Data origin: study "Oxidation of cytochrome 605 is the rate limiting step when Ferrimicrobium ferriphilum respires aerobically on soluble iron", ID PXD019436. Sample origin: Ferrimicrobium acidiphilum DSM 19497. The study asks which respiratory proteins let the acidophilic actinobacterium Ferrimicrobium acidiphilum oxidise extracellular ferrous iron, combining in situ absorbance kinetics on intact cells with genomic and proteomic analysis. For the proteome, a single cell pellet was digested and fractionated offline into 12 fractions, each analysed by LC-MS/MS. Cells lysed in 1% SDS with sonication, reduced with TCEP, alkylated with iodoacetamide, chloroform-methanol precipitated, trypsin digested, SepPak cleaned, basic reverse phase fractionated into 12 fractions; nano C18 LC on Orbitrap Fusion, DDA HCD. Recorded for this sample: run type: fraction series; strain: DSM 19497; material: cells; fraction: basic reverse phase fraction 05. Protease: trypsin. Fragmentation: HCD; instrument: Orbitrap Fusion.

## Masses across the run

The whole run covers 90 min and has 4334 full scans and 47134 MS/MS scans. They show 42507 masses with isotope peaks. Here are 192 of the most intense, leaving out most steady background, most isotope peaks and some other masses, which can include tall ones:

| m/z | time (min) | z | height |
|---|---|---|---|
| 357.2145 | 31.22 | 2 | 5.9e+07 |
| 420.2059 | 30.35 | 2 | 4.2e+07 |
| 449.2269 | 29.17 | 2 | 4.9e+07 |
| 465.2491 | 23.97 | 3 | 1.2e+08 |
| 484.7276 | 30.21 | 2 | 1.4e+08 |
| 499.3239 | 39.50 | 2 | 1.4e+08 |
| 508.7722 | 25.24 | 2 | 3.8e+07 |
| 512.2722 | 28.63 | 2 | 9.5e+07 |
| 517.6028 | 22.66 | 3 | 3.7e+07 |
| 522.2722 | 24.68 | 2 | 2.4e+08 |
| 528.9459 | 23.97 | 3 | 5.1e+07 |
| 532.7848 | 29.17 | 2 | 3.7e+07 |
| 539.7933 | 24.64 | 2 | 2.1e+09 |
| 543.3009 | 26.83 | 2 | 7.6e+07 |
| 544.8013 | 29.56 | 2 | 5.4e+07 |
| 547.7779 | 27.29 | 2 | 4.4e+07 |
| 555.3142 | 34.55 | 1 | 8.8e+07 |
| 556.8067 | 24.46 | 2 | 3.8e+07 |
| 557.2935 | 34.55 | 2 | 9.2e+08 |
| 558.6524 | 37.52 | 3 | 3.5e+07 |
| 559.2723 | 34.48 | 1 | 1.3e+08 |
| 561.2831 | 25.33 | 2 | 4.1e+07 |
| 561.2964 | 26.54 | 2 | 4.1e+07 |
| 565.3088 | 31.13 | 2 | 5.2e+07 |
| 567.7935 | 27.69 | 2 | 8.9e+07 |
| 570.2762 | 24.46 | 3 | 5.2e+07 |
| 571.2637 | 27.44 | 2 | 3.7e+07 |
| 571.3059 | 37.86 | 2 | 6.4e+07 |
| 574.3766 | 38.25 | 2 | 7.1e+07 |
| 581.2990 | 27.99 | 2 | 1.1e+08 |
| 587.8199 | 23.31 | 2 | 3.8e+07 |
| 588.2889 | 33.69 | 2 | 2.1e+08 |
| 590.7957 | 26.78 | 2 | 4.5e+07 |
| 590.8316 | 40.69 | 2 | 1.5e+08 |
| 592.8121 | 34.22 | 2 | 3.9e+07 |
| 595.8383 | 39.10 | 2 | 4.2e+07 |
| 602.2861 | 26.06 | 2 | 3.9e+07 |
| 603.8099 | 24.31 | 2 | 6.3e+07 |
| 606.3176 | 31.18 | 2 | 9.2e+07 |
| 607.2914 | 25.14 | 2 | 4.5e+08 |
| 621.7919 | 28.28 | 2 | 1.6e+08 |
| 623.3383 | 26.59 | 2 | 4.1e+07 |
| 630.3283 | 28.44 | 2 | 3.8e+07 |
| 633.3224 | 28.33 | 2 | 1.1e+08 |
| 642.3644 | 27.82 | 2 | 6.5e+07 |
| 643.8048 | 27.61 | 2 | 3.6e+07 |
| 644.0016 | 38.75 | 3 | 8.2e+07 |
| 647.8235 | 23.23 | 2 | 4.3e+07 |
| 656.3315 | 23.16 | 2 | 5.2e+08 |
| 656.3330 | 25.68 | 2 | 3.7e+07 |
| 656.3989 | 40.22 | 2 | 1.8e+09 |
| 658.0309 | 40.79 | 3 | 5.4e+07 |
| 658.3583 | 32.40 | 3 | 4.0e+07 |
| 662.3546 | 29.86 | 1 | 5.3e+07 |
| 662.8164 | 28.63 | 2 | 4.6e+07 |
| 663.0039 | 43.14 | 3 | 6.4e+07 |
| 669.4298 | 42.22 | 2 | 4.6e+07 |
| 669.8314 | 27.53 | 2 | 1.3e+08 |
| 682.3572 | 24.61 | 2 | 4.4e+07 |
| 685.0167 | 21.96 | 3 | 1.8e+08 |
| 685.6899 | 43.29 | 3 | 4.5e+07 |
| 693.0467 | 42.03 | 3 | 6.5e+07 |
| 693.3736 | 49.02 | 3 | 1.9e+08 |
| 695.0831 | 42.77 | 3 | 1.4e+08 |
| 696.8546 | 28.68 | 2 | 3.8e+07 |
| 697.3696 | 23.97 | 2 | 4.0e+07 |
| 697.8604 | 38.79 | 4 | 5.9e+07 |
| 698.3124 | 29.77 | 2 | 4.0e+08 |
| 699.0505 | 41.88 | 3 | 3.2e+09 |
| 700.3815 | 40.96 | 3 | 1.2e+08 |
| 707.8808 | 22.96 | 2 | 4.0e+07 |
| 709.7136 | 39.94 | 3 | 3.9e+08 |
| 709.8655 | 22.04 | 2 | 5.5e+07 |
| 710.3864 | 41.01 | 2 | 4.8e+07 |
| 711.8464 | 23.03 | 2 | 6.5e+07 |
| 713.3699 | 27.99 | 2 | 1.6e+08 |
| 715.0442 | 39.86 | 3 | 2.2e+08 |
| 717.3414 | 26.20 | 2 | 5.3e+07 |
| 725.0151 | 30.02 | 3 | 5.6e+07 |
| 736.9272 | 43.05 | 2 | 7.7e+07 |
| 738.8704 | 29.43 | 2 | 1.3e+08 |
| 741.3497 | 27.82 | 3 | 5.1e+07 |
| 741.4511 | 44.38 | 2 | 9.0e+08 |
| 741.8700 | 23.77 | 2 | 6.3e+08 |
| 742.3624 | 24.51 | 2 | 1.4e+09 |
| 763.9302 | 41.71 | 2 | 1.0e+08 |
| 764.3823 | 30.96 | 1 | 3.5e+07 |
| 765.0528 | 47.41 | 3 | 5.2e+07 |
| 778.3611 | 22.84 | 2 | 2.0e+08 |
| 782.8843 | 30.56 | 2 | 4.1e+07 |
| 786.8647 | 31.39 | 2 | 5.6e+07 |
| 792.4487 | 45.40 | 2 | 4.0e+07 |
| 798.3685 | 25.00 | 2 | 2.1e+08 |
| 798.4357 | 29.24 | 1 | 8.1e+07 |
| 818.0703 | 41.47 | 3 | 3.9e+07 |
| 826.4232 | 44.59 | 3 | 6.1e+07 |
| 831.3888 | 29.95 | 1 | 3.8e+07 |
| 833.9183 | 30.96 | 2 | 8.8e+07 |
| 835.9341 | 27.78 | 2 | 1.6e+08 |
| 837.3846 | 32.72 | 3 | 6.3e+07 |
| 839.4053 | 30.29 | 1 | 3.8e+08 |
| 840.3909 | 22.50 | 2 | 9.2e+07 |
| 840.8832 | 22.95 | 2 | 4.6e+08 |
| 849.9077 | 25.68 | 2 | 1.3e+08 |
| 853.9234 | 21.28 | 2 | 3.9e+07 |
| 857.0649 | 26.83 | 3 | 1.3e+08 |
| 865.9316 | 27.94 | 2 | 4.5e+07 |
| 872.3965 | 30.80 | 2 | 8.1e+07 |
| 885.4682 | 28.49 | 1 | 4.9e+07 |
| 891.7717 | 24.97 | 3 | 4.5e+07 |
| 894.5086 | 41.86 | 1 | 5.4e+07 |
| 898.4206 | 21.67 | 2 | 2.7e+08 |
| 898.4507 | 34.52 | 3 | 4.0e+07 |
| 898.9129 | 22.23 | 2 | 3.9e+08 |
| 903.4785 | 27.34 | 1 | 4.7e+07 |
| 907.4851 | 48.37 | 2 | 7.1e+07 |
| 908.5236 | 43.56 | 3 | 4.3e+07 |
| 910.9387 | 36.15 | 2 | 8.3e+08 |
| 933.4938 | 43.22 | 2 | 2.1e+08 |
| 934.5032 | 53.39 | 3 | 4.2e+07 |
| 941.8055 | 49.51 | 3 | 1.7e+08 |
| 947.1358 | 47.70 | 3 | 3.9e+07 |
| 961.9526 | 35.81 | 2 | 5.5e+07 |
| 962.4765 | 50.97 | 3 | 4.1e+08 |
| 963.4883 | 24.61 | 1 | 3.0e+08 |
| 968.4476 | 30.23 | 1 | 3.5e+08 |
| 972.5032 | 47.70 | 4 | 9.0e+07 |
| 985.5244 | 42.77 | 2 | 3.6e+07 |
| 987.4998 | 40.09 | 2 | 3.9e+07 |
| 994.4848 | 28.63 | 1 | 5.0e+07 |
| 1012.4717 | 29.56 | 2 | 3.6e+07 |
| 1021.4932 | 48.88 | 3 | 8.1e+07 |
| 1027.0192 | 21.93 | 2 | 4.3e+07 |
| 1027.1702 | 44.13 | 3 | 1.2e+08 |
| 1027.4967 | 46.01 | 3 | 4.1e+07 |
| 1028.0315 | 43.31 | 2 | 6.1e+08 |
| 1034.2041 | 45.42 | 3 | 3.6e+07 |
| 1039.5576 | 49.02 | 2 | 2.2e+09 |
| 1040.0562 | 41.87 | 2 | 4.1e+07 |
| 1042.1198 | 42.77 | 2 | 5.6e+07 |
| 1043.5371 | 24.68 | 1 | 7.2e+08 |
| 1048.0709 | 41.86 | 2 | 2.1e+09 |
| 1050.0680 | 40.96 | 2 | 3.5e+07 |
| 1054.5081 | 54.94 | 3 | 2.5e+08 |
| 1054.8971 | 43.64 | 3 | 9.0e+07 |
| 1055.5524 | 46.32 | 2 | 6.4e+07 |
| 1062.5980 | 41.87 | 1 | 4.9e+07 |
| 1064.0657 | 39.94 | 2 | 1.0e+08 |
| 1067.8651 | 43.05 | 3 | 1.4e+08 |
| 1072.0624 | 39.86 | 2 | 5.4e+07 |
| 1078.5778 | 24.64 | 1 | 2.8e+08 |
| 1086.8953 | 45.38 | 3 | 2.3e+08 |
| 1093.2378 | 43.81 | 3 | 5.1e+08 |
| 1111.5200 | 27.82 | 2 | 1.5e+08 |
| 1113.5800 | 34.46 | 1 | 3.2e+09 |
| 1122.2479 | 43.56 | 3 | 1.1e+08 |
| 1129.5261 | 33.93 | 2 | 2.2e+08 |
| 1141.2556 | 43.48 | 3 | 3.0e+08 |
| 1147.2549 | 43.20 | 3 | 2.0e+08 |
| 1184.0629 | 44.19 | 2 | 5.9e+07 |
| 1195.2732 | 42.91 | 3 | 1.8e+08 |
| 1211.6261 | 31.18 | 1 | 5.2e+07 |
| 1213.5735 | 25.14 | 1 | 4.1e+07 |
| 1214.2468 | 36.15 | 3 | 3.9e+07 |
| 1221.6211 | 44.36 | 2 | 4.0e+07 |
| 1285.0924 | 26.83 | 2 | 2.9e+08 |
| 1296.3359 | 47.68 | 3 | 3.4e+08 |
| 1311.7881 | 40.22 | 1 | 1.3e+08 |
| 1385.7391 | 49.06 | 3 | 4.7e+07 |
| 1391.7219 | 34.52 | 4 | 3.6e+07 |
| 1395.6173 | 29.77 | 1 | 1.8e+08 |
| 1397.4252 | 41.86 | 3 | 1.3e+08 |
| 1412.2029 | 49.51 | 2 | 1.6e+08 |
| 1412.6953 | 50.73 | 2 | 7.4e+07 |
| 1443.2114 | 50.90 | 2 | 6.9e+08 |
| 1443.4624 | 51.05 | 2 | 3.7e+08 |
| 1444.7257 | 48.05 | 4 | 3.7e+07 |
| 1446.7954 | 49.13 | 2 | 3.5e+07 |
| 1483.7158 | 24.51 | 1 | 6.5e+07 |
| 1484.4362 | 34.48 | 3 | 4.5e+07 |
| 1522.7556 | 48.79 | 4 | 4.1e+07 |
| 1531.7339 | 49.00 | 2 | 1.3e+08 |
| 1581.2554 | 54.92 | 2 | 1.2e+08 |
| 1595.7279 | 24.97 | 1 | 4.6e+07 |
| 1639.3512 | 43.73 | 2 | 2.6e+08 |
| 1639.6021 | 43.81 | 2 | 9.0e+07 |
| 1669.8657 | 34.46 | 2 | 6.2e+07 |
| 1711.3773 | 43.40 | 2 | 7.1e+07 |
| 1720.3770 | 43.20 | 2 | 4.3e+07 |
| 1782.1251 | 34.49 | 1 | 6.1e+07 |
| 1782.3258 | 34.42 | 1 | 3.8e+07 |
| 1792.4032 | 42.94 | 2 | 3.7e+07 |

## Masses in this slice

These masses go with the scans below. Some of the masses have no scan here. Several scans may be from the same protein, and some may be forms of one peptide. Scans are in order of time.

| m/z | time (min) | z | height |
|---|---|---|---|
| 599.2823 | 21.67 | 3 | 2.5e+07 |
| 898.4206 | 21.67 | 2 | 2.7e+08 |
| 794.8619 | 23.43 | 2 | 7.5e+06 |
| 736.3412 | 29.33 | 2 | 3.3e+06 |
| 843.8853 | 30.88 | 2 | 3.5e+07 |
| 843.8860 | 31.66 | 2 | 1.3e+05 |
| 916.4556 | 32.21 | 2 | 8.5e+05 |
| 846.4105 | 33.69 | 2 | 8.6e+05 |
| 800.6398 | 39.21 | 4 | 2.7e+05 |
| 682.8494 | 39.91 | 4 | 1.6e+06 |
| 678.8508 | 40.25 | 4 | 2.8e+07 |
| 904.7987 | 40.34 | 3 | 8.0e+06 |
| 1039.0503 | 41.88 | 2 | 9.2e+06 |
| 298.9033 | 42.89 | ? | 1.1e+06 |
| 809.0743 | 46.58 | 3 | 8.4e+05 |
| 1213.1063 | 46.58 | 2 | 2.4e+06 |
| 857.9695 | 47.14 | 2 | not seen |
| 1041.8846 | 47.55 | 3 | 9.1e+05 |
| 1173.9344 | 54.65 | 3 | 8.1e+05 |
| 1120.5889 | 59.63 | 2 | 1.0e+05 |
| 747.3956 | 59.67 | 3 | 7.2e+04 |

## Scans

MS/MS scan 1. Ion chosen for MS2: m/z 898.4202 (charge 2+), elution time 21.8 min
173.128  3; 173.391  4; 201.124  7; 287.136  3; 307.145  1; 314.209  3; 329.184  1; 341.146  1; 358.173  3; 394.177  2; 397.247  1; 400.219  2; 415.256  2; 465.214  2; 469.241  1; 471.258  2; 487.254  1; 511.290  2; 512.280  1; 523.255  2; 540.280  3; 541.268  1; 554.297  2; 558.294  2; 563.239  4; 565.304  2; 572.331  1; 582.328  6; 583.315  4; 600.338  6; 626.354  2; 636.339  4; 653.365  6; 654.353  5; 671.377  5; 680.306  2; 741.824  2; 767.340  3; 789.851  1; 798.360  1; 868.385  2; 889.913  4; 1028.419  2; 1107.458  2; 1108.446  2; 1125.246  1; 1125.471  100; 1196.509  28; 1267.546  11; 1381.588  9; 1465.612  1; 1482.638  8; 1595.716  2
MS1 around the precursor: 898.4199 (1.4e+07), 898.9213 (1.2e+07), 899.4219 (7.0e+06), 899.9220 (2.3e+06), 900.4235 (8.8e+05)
Best match: TVITNAAPC[Carbamidomethyl]TSSQASC[Carbamidomethyl]K - firm
Marked peaks: 307.145: y2, 394.177: y3, 465.214: y4, 680.306: y6, 767.340: y7, 868.385: y8, 1028.419: y9, 1125.471: y10, 563.239: y10++, 1196.509: y11, 1267.546: y12, 1381.588: y13, 1482.638: y14, 741.824: y14++, 1595.716: y15, 798.360: y15++, 201.124: b2, 314.209: b3, 415.256: b4, 600.338: b6, 671.377: b7, 1107.458: y10-H2O, 1108.446: y10-NH3, 1465.612: y14-NH3, 789.851: y15-NH3++, 397.247: b4-H2O, 511.290: b5-H2O, 582.328: b6-H2O, 583.315: b6-NH3, 653.365: b7-H2O, 654.353: b7-NH3, 173.128: a2, 889.913: parent-NH3++, 287.136: int TNA, 329.184: int ITN, 358.173: int TNAA, 400.219: int ITNA

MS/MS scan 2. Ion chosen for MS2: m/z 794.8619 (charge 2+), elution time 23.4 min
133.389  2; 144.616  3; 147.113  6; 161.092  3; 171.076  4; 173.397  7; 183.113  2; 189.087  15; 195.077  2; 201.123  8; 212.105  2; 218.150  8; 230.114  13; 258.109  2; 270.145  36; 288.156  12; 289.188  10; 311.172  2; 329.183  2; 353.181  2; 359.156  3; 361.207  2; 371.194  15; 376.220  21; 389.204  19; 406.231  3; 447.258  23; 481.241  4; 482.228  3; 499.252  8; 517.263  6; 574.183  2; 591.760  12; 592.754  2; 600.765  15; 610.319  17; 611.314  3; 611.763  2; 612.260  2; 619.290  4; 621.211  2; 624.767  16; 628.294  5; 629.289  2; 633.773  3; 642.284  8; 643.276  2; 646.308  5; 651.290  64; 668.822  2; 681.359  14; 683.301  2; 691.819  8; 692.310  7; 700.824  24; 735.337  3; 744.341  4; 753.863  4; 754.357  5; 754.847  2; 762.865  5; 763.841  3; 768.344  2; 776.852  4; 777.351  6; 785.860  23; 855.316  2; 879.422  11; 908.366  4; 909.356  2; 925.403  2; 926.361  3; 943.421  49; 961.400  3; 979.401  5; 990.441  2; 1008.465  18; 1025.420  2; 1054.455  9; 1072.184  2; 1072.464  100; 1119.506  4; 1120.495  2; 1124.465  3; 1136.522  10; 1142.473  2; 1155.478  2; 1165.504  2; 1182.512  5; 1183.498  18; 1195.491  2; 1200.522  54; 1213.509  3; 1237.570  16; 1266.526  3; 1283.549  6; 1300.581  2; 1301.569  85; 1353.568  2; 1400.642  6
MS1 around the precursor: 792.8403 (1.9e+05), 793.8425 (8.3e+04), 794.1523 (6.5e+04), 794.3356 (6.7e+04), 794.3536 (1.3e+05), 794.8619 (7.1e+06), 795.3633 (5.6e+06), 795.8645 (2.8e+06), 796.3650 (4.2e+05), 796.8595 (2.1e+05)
Best match: TSVTQEM[Oxidation]DAYASAAK - firm
Marked peaks: 147.113: y1, 218.150: y2, 289.188: y3, 376.220: y4, 447.258: y5, 610.319: y6, 681.359: y7, 943.421: y9, 1072.464: y10, 1200.522: y11, 600.765: y11++, 1301.569: y12, 651.290: y12++, 1400.642: y13, 700.824: y13++, 744.341: y14++, 189.087: b2, 288.156: b3, 389.204: b4, 517.263: b5, 646.308: b6, 908.366: b8, 979.401: b9, 1142.473: b10, 1213.509: b11, 201.123: y2-NH3, 879.422: y9-CH4SO, 925.403: y9-H2O, 1008.465: y10-CH4SO, 1054.455: y10-H2O, 1136.522: y11-CH4SO, 1182.512: y11-H2O, 1183.498: y11-NH3, 591.760: y11-H2O++, 1237.570: y12-CH4SO, 1283.549: y12-H2O, 619.290: y12-CH4SO++, 642.284: y12-H2O++, 668.822: y13-CH4SO++, 691.819: y13-H2O++, 692.310: y13-NH3++, 735.337: y14-H2O++, 171.076: b2-H2O, 270.145: b3-H2O, 371.194: b4-H2O, 499.252: b5-H2O, 628.294: b6-H2O, 961.400: b9-H2O, 1124.465: b10-H2O, 1195.491: b11-H2O, 1353.568: b13-H2O, 161.092: a2, 361.207: a4, 762.865: parent-CH4SO++, 785.860: parent-H2O++, 212.105: int TQ-H2O, 230.114: int TQ, 258.109: int QE, 311.172: int VTQ-H2O, 329.183: int VTQ, 359.156: int TQE

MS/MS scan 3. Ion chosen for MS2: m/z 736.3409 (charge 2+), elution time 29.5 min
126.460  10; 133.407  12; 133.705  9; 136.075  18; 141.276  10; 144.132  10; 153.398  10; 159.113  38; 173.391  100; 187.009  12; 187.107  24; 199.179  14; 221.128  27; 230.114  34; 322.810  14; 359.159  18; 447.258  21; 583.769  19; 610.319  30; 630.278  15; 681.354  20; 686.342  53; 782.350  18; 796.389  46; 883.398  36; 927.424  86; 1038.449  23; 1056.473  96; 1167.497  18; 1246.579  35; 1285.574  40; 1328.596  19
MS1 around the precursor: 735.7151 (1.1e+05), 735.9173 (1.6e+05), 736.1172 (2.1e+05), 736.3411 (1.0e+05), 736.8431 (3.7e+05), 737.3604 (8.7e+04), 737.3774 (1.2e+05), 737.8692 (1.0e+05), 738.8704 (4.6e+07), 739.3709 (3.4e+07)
Relative to scan 2, this peptide measures about 117.04 Da lighter. Recurring here: scan 2's y5, y6 and y7.
Best match: SVTQEMDAYASAAK - firm
Marked peaks: 447.258: y5, 610.319: y6, 681.354: y7, 796.389: y8, 927.424: y9, 1056.473: y10, 1285.574: y12, 187.107: b2, 1038.449: y10-H2O, 1167.497: y11-NH3, 583.769: y11-H2O++, 159.113: a2, 230.114: int TQ, 359.159: int TQE, 136.075: immonium Y

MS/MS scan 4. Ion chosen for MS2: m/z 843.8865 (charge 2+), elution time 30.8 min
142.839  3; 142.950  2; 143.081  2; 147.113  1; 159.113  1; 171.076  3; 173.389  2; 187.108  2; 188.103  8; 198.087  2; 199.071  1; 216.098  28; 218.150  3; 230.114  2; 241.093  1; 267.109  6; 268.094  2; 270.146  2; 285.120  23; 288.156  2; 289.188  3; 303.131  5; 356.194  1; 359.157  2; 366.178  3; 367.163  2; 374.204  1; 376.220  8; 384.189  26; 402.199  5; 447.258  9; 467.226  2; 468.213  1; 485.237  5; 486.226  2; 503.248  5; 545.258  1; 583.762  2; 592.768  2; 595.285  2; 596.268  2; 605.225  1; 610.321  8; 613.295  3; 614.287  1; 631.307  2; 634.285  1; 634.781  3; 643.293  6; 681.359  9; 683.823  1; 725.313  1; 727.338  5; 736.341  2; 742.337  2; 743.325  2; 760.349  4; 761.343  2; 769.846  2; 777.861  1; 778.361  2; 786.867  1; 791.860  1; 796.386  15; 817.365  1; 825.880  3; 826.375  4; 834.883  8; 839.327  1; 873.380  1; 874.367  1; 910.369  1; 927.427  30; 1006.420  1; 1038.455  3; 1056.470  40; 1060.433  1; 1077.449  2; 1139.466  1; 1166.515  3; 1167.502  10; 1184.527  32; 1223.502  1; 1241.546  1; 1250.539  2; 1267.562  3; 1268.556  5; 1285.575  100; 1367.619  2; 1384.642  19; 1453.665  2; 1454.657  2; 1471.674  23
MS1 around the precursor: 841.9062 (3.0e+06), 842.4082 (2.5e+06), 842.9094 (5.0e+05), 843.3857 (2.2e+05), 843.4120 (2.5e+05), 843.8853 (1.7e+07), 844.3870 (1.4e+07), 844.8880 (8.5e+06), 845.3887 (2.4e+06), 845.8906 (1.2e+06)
Against scan 3, the neutral mass is about 215.09 Da heavier. Recurring here: scan 3's y5, y6, y7, y8, y9, y10 and y12. Shifted by that mass: that scan's b2 to 402.199 (b4 here).
Best match: NTSVTQEMDAYASAAK - firm
Marked peaks: 147.113: y1, 218.150: y2, 289.188: y3, 376.220: y4, 447.258: y5, 610.321: y6, 681.359: y7, 796.386: y8, 927.427: y9, 1056.470: y10, 1184.527: y11, 592.768: y11++, 1285.575: y12, 643.293: y12++, 1384.642: y13, 1471.674: y14, 736.341: y14++, 786.867: y15++, 216.098: b2, 303.131: b3, 402.199: b4, 503.248: b5, 631.307: b6, 760.349: b7, 1006.420: b9, 1077.449: b10, 1038.455: y10-H2O, 1166.515: y11-H2O, 1167.502: y11-NH3, 583.762: y11-H2O++, 1267.562: y12-H2O, 1268.556: y12-NH3, 634.285: y12-H2O++, 634.781: y12-NH3++, 1367.619: y13-NH3, 683.823: y13-H2O++, 1453.665: y14-H2O, 1454.657: y14-NH3, 727.338: y14-H2O++, 777.861: y15-H2O++, 198.087: b2-H2O, 199.071: b2-NH3, 285.120: b3-H2O, 384.189: b4-H2O, 485.237: b5-H2O, 486.226: b5-NH3, 613.295: b6-H2O, 742.337: b7-H2O, 743.325: b7-NH3, 873.380: b8-H2O, 874.367: b8-NH3, 1060.433: b10-NH3, 1223.502: b11-NH3, 188.103: a2, 374.204: a4, 834.883: parent-H2O++, 143.081: int AA, 159.113: int SV-CO, 187.108: int SV, 230.114: int TQ, 270.146: int TSV-H2O, 288.156: int TSV, 359.157: int TQE, 778.361: y15-H2O++ 13C

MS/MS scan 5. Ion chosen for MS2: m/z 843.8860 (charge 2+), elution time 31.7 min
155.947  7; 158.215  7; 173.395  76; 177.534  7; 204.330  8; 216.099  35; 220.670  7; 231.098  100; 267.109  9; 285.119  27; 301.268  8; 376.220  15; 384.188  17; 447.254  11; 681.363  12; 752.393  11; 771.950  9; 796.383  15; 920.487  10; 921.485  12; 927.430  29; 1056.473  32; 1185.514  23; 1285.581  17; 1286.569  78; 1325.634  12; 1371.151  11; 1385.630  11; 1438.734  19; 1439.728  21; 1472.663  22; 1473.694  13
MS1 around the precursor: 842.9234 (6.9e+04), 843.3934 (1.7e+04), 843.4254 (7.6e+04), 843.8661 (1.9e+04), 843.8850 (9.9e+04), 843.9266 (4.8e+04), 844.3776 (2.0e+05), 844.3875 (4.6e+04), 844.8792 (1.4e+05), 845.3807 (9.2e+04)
Same precursor as scan 4. Recurring here: scan 4's b2, y4, y5, y7, y8, y9, y10 and y12.
Best match: NTSVTQEMDAYASAAK - firm
Marked peaks: 376.220: y4, 447.254: y5, 681.363: y7, 796.383: y8, 927.430: y9, 1056.473: y10, 1285.581: y12, 216.099: b2, 285.119: b3-H2O, 384.188: b4-H2O

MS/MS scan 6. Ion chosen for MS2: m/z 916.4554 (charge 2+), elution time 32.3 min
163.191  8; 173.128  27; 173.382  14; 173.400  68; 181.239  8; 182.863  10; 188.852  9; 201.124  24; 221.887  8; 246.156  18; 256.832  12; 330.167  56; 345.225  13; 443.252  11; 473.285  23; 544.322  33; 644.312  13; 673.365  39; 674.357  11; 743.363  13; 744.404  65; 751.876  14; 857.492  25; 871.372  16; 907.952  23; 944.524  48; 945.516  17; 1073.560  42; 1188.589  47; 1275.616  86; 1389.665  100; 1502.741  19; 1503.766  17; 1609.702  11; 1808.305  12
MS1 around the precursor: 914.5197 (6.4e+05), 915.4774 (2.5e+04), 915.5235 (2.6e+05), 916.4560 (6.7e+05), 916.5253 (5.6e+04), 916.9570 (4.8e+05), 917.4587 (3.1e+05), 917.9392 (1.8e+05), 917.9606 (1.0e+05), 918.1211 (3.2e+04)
Best match: SIELNSDESLAEAGAVAR - firm
Marked peaks: 246.156: y2, 345.225: y3, 473.285: y5, 544.322: y6, 673.365: y7, 744.404: y8, 857.492: y9, 944.524: y10, 1073.560: y11, 1188.589: y12, 1275.616: y13, 1389.665: y14, 1502.741: y15, 751.876: y15++, 201.124: b2, 330.167: b3, 443.252: b4, 743.363: y15-NH3++, 871.372: b8-NH3, 173.128: a2, 907.952: parent-NH3++

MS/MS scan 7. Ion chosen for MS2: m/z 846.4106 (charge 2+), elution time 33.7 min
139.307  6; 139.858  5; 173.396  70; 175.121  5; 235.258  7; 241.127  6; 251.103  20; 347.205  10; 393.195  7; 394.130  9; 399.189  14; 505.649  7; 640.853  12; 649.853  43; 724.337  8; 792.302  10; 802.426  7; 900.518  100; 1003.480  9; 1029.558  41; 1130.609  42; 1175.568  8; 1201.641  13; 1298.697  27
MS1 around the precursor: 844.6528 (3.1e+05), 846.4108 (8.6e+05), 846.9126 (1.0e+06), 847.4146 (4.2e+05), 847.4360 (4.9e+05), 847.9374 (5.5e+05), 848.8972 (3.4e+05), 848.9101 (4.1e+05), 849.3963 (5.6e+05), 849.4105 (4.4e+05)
Best match: DYDPATEPTELIATR - firm
Marked peaks: 175.121: y1, 347.205: y3, 900.518: y8, 1029.558: y9, 1130.609: y10, 1201.641: y11, 1298.697: y12, 649.853: y12++, 394.130: b3, 792.302: b7, 640.853: y12-H2O++, 251.103: a2, 399.189: int PATE

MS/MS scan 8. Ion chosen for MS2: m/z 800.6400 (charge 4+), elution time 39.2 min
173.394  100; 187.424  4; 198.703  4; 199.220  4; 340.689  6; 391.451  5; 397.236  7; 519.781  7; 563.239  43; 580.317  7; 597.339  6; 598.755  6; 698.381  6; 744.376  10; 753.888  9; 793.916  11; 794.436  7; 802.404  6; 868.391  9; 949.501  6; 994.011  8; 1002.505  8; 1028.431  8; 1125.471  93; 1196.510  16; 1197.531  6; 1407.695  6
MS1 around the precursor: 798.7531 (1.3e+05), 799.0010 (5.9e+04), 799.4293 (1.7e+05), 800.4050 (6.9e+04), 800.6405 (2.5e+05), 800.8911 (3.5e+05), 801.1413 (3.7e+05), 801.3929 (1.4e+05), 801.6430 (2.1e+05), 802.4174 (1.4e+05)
Compared with scan 1, this peptide measures about 1403.71 Da heavier. Recurring here: scan 1's y8, y9, y10, y10++ and y11.
Best match: QAGINITLSSASFNTVITNAAPC[Carbamidomethyl]TSSQASC[Carbamidomethyl]K - tentative
Marked peaks: 868.391: y8, 1028.431: y9, 1125.471: y10, 563.239: y10++, 1196.510: y11, 598.755: y11++, 597.339: b6, 698.381: b7, 580.317: b6-NH3, 794.436: b8-NH3

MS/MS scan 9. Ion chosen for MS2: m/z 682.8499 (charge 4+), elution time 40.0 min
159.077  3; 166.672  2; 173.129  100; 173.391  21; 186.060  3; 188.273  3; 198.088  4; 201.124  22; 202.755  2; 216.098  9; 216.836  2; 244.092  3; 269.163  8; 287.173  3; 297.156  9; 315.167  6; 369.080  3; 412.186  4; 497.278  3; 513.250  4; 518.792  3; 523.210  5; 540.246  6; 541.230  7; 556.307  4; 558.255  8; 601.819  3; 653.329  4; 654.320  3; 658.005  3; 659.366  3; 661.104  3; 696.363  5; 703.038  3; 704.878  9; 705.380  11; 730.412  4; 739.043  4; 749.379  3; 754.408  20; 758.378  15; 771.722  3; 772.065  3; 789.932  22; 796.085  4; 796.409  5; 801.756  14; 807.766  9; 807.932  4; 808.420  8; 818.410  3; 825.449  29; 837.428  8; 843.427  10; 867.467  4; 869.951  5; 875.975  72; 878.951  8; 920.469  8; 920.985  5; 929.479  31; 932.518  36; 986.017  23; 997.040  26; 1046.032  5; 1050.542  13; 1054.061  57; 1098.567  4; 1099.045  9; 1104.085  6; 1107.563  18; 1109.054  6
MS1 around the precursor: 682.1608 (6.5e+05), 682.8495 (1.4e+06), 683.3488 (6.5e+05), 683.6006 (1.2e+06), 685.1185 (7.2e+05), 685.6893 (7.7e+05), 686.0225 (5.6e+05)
Best match: SIGGTVNEITAAVC[Carbamidomethyl]VLTHNKP[Oxidation]GSVC[Carbamidomethyl]K - speculative
Marked peaks: 843.427: y15++, 878.951: y16++, 929.479: y17++, 986.017: y18++, 1050.542: y19++, 1107.563: y20++, 771.722: y21+++, 201.124: b2, 315.167: b4, 758.378: b8, 513.250: y9-NH3++, 749.379: y13-H2O++, 869.951: y16-H2O++, 920.469: y17-H2O++, 1098.567: y20-H2O++, 1099.045: y20-NH3++, 297.156: b4-H2O, 497.278: b6-H2O, 173.129: a2, 287.173: a4, 198.088: int GGT-H2O, 216.098: int GGT

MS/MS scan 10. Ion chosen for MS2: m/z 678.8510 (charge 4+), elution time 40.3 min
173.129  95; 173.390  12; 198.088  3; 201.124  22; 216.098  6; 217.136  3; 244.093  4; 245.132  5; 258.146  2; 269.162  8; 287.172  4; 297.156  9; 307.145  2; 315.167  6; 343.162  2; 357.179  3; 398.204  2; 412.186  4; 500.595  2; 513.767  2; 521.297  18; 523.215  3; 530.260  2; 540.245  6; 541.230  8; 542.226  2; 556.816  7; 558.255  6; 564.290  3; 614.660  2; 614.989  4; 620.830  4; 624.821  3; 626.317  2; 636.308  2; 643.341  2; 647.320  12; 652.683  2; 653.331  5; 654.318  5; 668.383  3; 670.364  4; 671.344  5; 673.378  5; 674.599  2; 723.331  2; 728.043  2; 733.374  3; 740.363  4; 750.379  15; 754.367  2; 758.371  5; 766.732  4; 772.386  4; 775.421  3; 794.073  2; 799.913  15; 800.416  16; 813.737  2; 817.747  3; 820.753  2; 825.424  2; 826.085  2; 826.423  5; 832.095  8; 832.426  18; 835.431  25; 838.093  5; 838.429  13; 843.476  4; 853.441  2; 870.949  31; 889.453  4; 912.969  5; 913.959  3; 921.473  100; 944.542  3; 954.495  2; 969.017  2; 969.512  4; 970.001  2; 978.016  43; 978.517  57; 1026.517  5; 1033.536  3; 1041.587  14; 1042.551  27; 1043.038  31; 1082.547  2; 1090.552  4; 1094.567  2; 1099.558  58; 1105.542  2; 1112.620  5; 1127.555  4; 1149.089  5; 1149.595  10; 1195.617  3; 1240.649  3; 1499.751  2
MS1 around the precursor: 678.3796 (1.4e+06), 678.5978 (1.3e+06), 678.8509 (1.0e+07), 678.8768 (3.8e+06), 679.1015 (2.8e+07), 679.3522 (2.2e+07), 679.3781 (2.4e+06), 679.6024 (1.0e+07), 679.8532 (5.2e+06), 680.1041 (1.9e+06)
Best match: SIGGTVNEITAAVC[Carbamidomethyl]VLTHNKPGSVC[Carbamidomethyl]K - firm
Marked peaks: 307.145: y2, 647.320: y6, 775.421: y7, 889.453: y8, 297.156: y8+++, 1026.517: y9, 513.767: y9++, 1127.555: y10, 564.290: y10++, 1240.649: y11, 620.830: y11++, 670.364: y12++, 1499.751: y13, 750.379: y13++, 799.913: y14++, 835.431: y15++, 870.949: y16++, 921.473: y17++, 978.016: y18++, 1099.558: y20++, 733.374: y20+++, 1149.089: y21++, 838.093: y24+++, 201.124: b2, 258.146: b3, 315.167: b4, 758.371: b8, 1033.536: b20++, 826.423: y15-H2O++, 912.969: y17-NH3++, 969.017: y18-H2O++, 969.512: y18-NH3++, 1090.552: y20-H2O++, 398.204: b5-H2O, 740.363: b8-H2O, 853.441: b9-H2O, 954.495: b10-H2O, 173.129: a2, 287.172: a4, 674.599: parent-NH3++++, 198.088: int GGT-H2O, 216.098: int GGT, 244.093: int NE, 343.162: int VNE, 357.179: int NEI, 800.416: y14++ 13C, 838.429: y24+++ 13C, 978.517: y18++ 13C, 1149.595: y21++ 13C

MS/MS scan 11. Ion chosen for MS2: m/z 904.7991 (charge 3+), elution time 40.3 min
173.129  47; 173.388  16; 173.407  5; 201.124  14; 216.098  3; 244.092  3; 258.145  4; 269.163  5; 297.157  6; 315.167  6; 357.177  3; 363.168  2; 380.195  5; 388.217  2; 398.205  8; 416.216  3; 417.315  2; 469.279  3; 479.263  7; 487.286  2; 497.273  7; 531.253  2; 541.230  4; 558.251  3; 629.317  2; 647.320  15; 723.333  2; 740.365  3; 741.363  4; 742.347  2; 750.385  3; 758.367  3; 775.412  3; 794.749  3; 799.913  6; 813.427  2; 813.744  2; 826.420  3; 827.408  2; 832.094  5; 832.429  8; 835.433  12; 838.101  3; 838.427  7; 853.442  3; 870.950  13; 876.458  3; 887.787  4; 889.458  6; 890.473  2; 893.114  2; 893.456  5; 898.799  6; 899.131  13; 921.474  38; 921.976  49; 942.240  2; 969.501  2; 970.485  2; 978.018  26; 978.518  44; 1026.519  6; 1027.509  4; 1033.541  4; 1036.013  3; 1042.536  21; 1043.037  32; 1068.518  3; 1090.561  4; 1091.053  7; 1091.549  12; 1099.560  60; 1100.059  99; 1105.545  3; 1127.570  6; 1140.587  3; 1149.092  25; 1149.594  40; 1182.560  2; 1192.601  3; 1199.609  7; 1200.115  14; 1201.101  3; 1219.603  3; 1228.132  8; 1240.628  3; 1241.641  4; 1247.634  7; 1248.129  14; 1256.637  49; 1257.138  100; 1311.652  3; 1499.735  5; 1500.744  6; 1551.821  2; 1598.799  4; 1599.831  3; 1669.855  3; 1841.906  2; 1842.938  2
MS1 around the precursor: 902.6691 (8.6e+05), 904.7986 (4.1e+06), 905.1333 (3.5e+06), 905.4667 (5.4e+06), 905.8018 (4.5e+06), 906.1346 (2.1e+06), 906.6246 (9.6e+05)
The same neutral mass as scan 10, at another charge and at about the same time. Recurring here: that scan's y13++, y14++, y15++, y16++, y17++, y18++, y20++ and y21++.
Best match: SIGGTVNEITAAVC[Carbamidomethyl]VLTHNKPGSVC[Carbamidomethyl]K - firm
Marked peaks: 647.320: y6, 775.412: y7, 388.217: y7++, 889.458: y8, 1026.519: y9, 1127.570: y10, 1499.735: y13, 750.385: y13++, 1598.799: y14, 799.913: y14++, 1669.855: y15, 835.433: y15++, 870.950: y16++, 921.474: y17++, 978.018: y18++, 1042.536: y19++, 1099.560: y20++, 1149.092: y21++, 1199.609: y22++, 1228.132: y23++, 1256.637: y24++, 201.124: b2, 258.145: b3, 315.167: b4, 416.216: b5, 758.367: b8, 969.501: b19++, 1033.541: b20++, 741.363: y13-H2O++, 826.420: y15-H2O++, 1090.561: y20-H2O++, 1091.053: y20-NH3++, 1140.587: y21-NH3++, 1219.603: y23-NH3++, 1247.634: y24-H2O++, 1248.129: y24-NH3++, 297.157: b4-H2O, 398.205: b5-H2O, 497.273: b6-H2O, 740.365: b8-H2O, 853.442: b9-H2O, 173.129: a2, 898.799: parent-H2O+++, 899.131: parent-NH3+++, 216.098: int GGT, 244.092: int NE, 357.177: int NEI, 921.976: y17++ 13C, 978.518: y18++ 13C, 1043.037: y19++ 13C, 1091.549: y20-NH3++ 13C, 1100.059: y20++ 13C, 1149.594: y21++ 13C, 1200.115: y22++ 13C, 1257.138: y24++ 13C, 1500.744: y13 13C

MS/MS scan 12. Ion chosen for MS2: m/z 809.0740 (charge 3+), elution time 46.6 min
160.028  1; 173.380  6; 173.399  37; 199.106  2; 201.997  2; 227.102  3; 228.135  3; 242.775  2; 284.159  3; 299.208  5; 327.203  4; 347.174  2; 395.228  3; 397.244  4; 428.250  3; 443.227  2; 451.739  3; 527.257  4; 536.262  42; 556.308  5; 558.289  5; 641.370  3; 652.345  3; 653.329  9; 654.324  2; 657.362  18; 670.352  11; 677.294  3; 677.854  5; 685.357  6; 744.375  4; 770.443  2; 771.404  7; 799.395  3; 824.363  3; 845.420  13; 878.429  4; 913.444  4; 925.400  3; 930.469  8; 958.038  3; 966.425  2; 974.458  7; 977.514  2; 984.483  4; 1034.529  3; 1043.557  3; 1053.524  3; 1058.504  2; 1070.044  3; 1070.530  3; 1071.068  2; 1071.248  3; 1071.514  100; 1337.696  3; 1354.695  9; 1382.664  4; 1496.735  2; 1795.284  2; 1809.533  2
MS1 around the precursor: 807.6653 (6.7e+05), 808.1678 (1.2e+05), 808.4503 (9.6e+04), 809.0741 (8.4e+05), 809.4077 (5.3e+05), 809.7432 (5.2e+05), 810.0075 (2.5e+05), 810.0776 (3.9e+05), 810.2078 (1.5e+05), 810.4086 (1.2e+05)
Best match: LGGVTQNPYLN[Ammonia-loss]LTPETWYFTK - fair
Marked peaks: 395.228: y3, 558.289: y4, 744.375: y5, 845.420: y6, 974.458: y7, 1071.514: y8, 536.262: y8++, 1382.664: y11, 878.429: y14++, 228.135: b3, 327.203: b4, 428.250: b5, 556.308: b6, 670.352: b7, 930.469: b9, 1043.557: b10, 1354.695: b13, 527.257: y8-H2O++, 652.345: b7-H2O, 653.329: b7-NH3, 913.444: b9-NH3, 299.208: a4, 199.106: int TP, 227.102: int PE, 443.227: int VTQN, 677.294: int PETWY, 685.357: int PYLN[Ammonia-loss]LT, 824.363: int PETWYF

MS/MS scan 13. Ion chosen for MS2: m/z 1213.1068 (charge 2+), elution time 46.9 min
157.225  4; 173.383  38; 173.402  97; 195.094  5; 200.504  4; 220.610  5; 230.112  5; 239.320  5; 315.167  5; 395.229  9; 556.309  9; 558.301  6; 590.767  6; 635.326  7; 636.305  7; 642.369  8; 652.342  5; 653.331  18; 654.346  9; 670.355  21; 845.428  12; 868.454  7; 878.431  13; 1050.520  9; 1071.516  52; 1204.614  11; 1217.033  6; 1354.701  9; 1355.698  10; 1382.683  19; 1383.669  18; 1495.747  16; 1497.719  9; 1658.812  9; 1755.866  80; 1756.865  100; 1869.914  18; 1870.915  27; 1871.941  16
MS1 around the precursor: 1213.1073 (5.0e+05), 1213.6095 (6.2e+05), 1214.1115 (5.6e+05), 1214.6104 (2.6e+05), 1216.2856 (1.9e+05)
Best match: LGGVTQNPYLN[Ammonia-loss]LTPETWYFTK - tentative
Marked peaks: 395.229: y3, 845.428: y6, 1071.516: y8, 1382.683: y11, 1495.747: y12, 1658.812: y13, 1755.866: y14, 878.431: y14++, 1869.914: y15, 556.309: b6, 670.355: b7, 1354.701: b13, 652.342: b7-H2O, 653.331: b7-NH3, 230.112: int TQ, 315.167: int GGVT, 1355.698: b13 13C, 1756.865: y14 13C, 1870.915: y15 13C

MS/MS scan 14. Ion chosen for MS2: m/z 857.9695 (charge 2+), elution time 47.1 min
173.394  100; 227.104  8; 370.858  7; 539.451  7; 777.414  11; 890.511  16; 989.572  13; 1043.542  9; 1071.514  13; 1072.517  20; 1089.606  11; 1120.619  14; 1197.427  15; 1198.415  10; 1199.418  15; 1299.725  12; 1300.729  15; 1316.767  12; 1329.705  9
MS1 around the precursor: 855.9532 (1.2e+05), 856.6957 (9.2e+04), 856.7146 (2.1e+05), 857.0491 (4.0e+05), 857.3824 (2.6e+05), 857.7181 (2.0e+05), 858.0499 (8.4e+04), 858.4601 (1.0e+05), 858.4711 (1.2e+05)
Best match: LNNGPVMVLFLDINR - good
Marked peaks: 777.414: y6, 890.511: y7, 989.572: y8, 1120.619: y9, 1299.725: y11-NH3, 1300.729: y11-NH3 13C

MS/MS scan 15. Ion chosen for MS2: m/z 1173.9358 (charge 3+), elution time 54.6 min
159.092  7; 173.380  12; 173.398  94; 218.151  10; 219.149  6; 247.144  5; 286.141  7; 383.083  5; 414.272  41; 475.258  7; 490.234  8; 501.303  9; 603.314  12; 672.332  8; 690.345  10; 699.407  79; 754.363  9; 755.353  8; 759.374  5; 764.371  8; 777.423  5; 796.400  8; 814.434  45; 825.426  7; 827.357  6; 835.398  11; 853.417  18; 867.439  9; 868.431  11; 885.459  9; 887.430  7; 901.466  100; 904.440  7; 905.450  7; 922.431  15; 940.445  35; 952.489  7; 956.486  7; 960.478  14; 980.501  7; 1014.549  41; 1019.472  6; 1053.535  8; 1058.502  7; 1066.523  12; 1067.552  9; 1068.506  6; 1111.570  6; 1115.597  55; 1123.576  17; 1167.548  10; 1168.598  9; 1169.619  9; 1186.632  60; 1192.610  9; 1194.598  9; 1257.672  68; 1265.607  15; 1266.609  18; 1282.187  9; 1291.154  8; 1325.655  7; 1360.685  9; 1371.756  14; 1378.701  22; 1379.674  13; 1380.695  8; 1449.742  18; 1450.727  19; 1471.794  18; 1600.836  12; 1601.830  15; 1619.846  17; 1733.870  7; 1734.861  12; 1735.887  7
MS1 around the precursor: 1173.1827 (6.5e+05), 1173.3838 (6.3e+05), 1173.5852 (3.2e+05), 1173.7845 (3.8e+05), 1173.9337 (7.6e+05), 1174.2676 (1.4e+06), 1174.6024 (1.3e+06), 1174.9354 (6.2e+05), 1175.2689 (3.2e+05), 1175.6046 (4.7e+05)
Best match: FVIDGASYSPQ[Deamidated]VLAGLNWQ[Deamidated]TIAATLSDPTSPVAK - good
Marked peaks: 218.151: y2, 414.272: y4, 501.303: y5, 699.407: y7, 814.434: y8, 901.466: y9, 1014.549: y10, 1115.597: y11, 1186.632: y12, 1257.672: y13, 1471.794: y15, 1600.836: y16, 247.144: b2, 475.258: b4, 603.314: b6, 690.345: b7, 853.417: b8, 940.445: b9, 1265.607: b12, 1378.701: b13, 1449.742: b14, 1619.846: b16, 1733.870: b17, 1169.619: y12-NH3, 885.459: y17-NH3++, 1282.187: y25-NH3++, 1450.727: y28-NH3++, 672.332: b7-H2O, 835.398: b8-H2O, 922.431: b9-H2O, 1019.472: b10-H2O, 1360.685: b13-H2O, 1601.830: b16-H2O, 219.149: a2, 286.141: int IDG, 159.092: immonium W, 1266.609: b12 13C, 1734.861: b17 13C

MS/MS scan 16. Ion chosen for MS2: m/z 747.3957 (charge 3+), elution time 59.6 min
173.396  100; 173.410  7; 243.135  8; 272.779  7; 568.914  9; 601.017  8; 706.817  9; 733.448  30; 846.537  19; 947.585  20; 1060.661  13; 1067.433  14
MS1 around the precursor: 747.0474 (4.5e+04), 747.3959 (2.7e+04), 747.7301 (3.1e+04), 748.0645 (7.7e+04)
Best match: LEFFDDANDLLTLVTTLTAK - good
Marked peaks: 733.448: y7, 846.537: y8, 947.585: y9, 1060.661: y10, 243.135: b2, 1067.433: b9

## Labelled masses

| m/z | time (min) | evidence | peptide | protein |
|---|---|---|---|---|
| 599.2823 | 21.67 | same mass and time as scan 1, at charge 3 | TVITNAAPC[Carbamidomethyl]TSSQASC[Carbamidomethyl]K | oppA |
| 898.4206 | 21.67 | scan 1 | TVITNAAPC[Carbamidomethyl]TSSQASC[Carbamidomethyl]K | oppA |
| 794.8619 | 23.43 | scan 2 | TSVTQEM[Oxidation]DAYASAAK | oppA |
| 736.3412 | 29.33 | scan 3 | SVTQEMDAYASAAK | oppA |
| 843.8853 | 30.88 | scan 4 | NTSVTQEMDAYASAAK | oppA |
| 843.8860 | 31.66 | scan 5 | NTSVTQEMDAYASAAK | oppA |
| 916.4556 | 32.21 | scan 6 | SIELNSDESLAEAGAVAR | gmr5 |
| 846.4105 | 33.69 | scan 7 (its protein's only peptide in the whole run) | DYDPATEPTELIATR | bbsG (rests on one peptide) |
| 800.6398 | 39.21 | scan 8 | QAGINITLSSASFNTVITNAAPC[Carbamidomethyl]TSSQASC[Carbamidomethyl]K (uncertain) | oppA, if the peptide is right |
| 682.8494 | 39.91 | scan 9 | SIGGTVNEITAAVC[Carbamidomethyl]VLTHNKP[Oxidation]GSVC[Carbamidomethyl]K (only a guess) | DUF929 domain-containing protein (A0A0D8FV04), if the peptide is right |
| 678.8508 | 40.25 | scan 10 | SIGGTVNEITAAVC[Carbamidomethyl]VLTHNKPGSVC[Carbamidomethyl]K | DUF929 domain-containing protein (A0A0D8FV04) |
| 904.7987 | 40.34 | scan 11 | SIGGTVNEITAAVC[Carbamidomethyl]VLTHNKPGSVC[Carbamidomethyl]K | DUF929 domain-containing protein (A0A0D8FV04) |
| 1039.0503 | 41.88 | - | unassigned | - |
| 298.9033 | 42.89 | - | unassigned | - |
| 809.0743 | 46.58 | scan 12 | LGGVTQNPYLN[Ammonia-loss]LTPETWYFTK (uncertain) | oppA, if the peptide is right |
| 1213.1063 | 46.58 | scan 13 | LGGVTQNPYLN[Ammonia-loss]LTPETWYFTK (only a guess) | oppA, if the peptide is right |
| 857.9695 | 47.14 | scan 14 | LNNGPVMVLFLDINR | gmr5 |
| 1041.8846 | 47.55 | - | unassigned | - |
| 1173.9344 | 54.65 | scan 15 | FVIDGASYSPQ[Deamidated]VLAGLNWQ[Deamidated]TIAATLSDPTSPVAK | DUF929 domain-containing protein (A0A0D8FV04) |
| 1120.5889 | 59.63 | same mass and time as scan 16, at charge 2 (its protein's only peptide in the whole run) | LEFFDDANDLLTLVTTLTAK | paiB (rests on one peptide) |
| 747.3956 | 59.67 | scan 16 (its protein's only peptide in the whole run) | LEFFDDANDLLTLVTTLTAK | paiB (rests on one peptide) |

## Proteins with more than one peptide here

- Scans 1, 2, 3, 4 and 5: 4 peptides of Periplasmic oligopeptide-binding protein (oppA, A0A0D8FXN5). These scans cover residues 473-488 and 503-519 of its 626 residues. Scans 8, 12 and 13 may belong here too.
- Scans 6 and 14: 2 peptides of Cyclic di-GMP phosphodiesterase Gmr (gmr5, A0A0D8FU03). These scans cover residues 399-413 and 660-677 of its 769 residues.
- Scans 10, 11 and 15: 2 peptides of DUF929 domain-containing protein (FEAC_12650, A0A0D8FV04). These scans cover residues 210-269 of its 280 residues. Scan 9 may belong here too.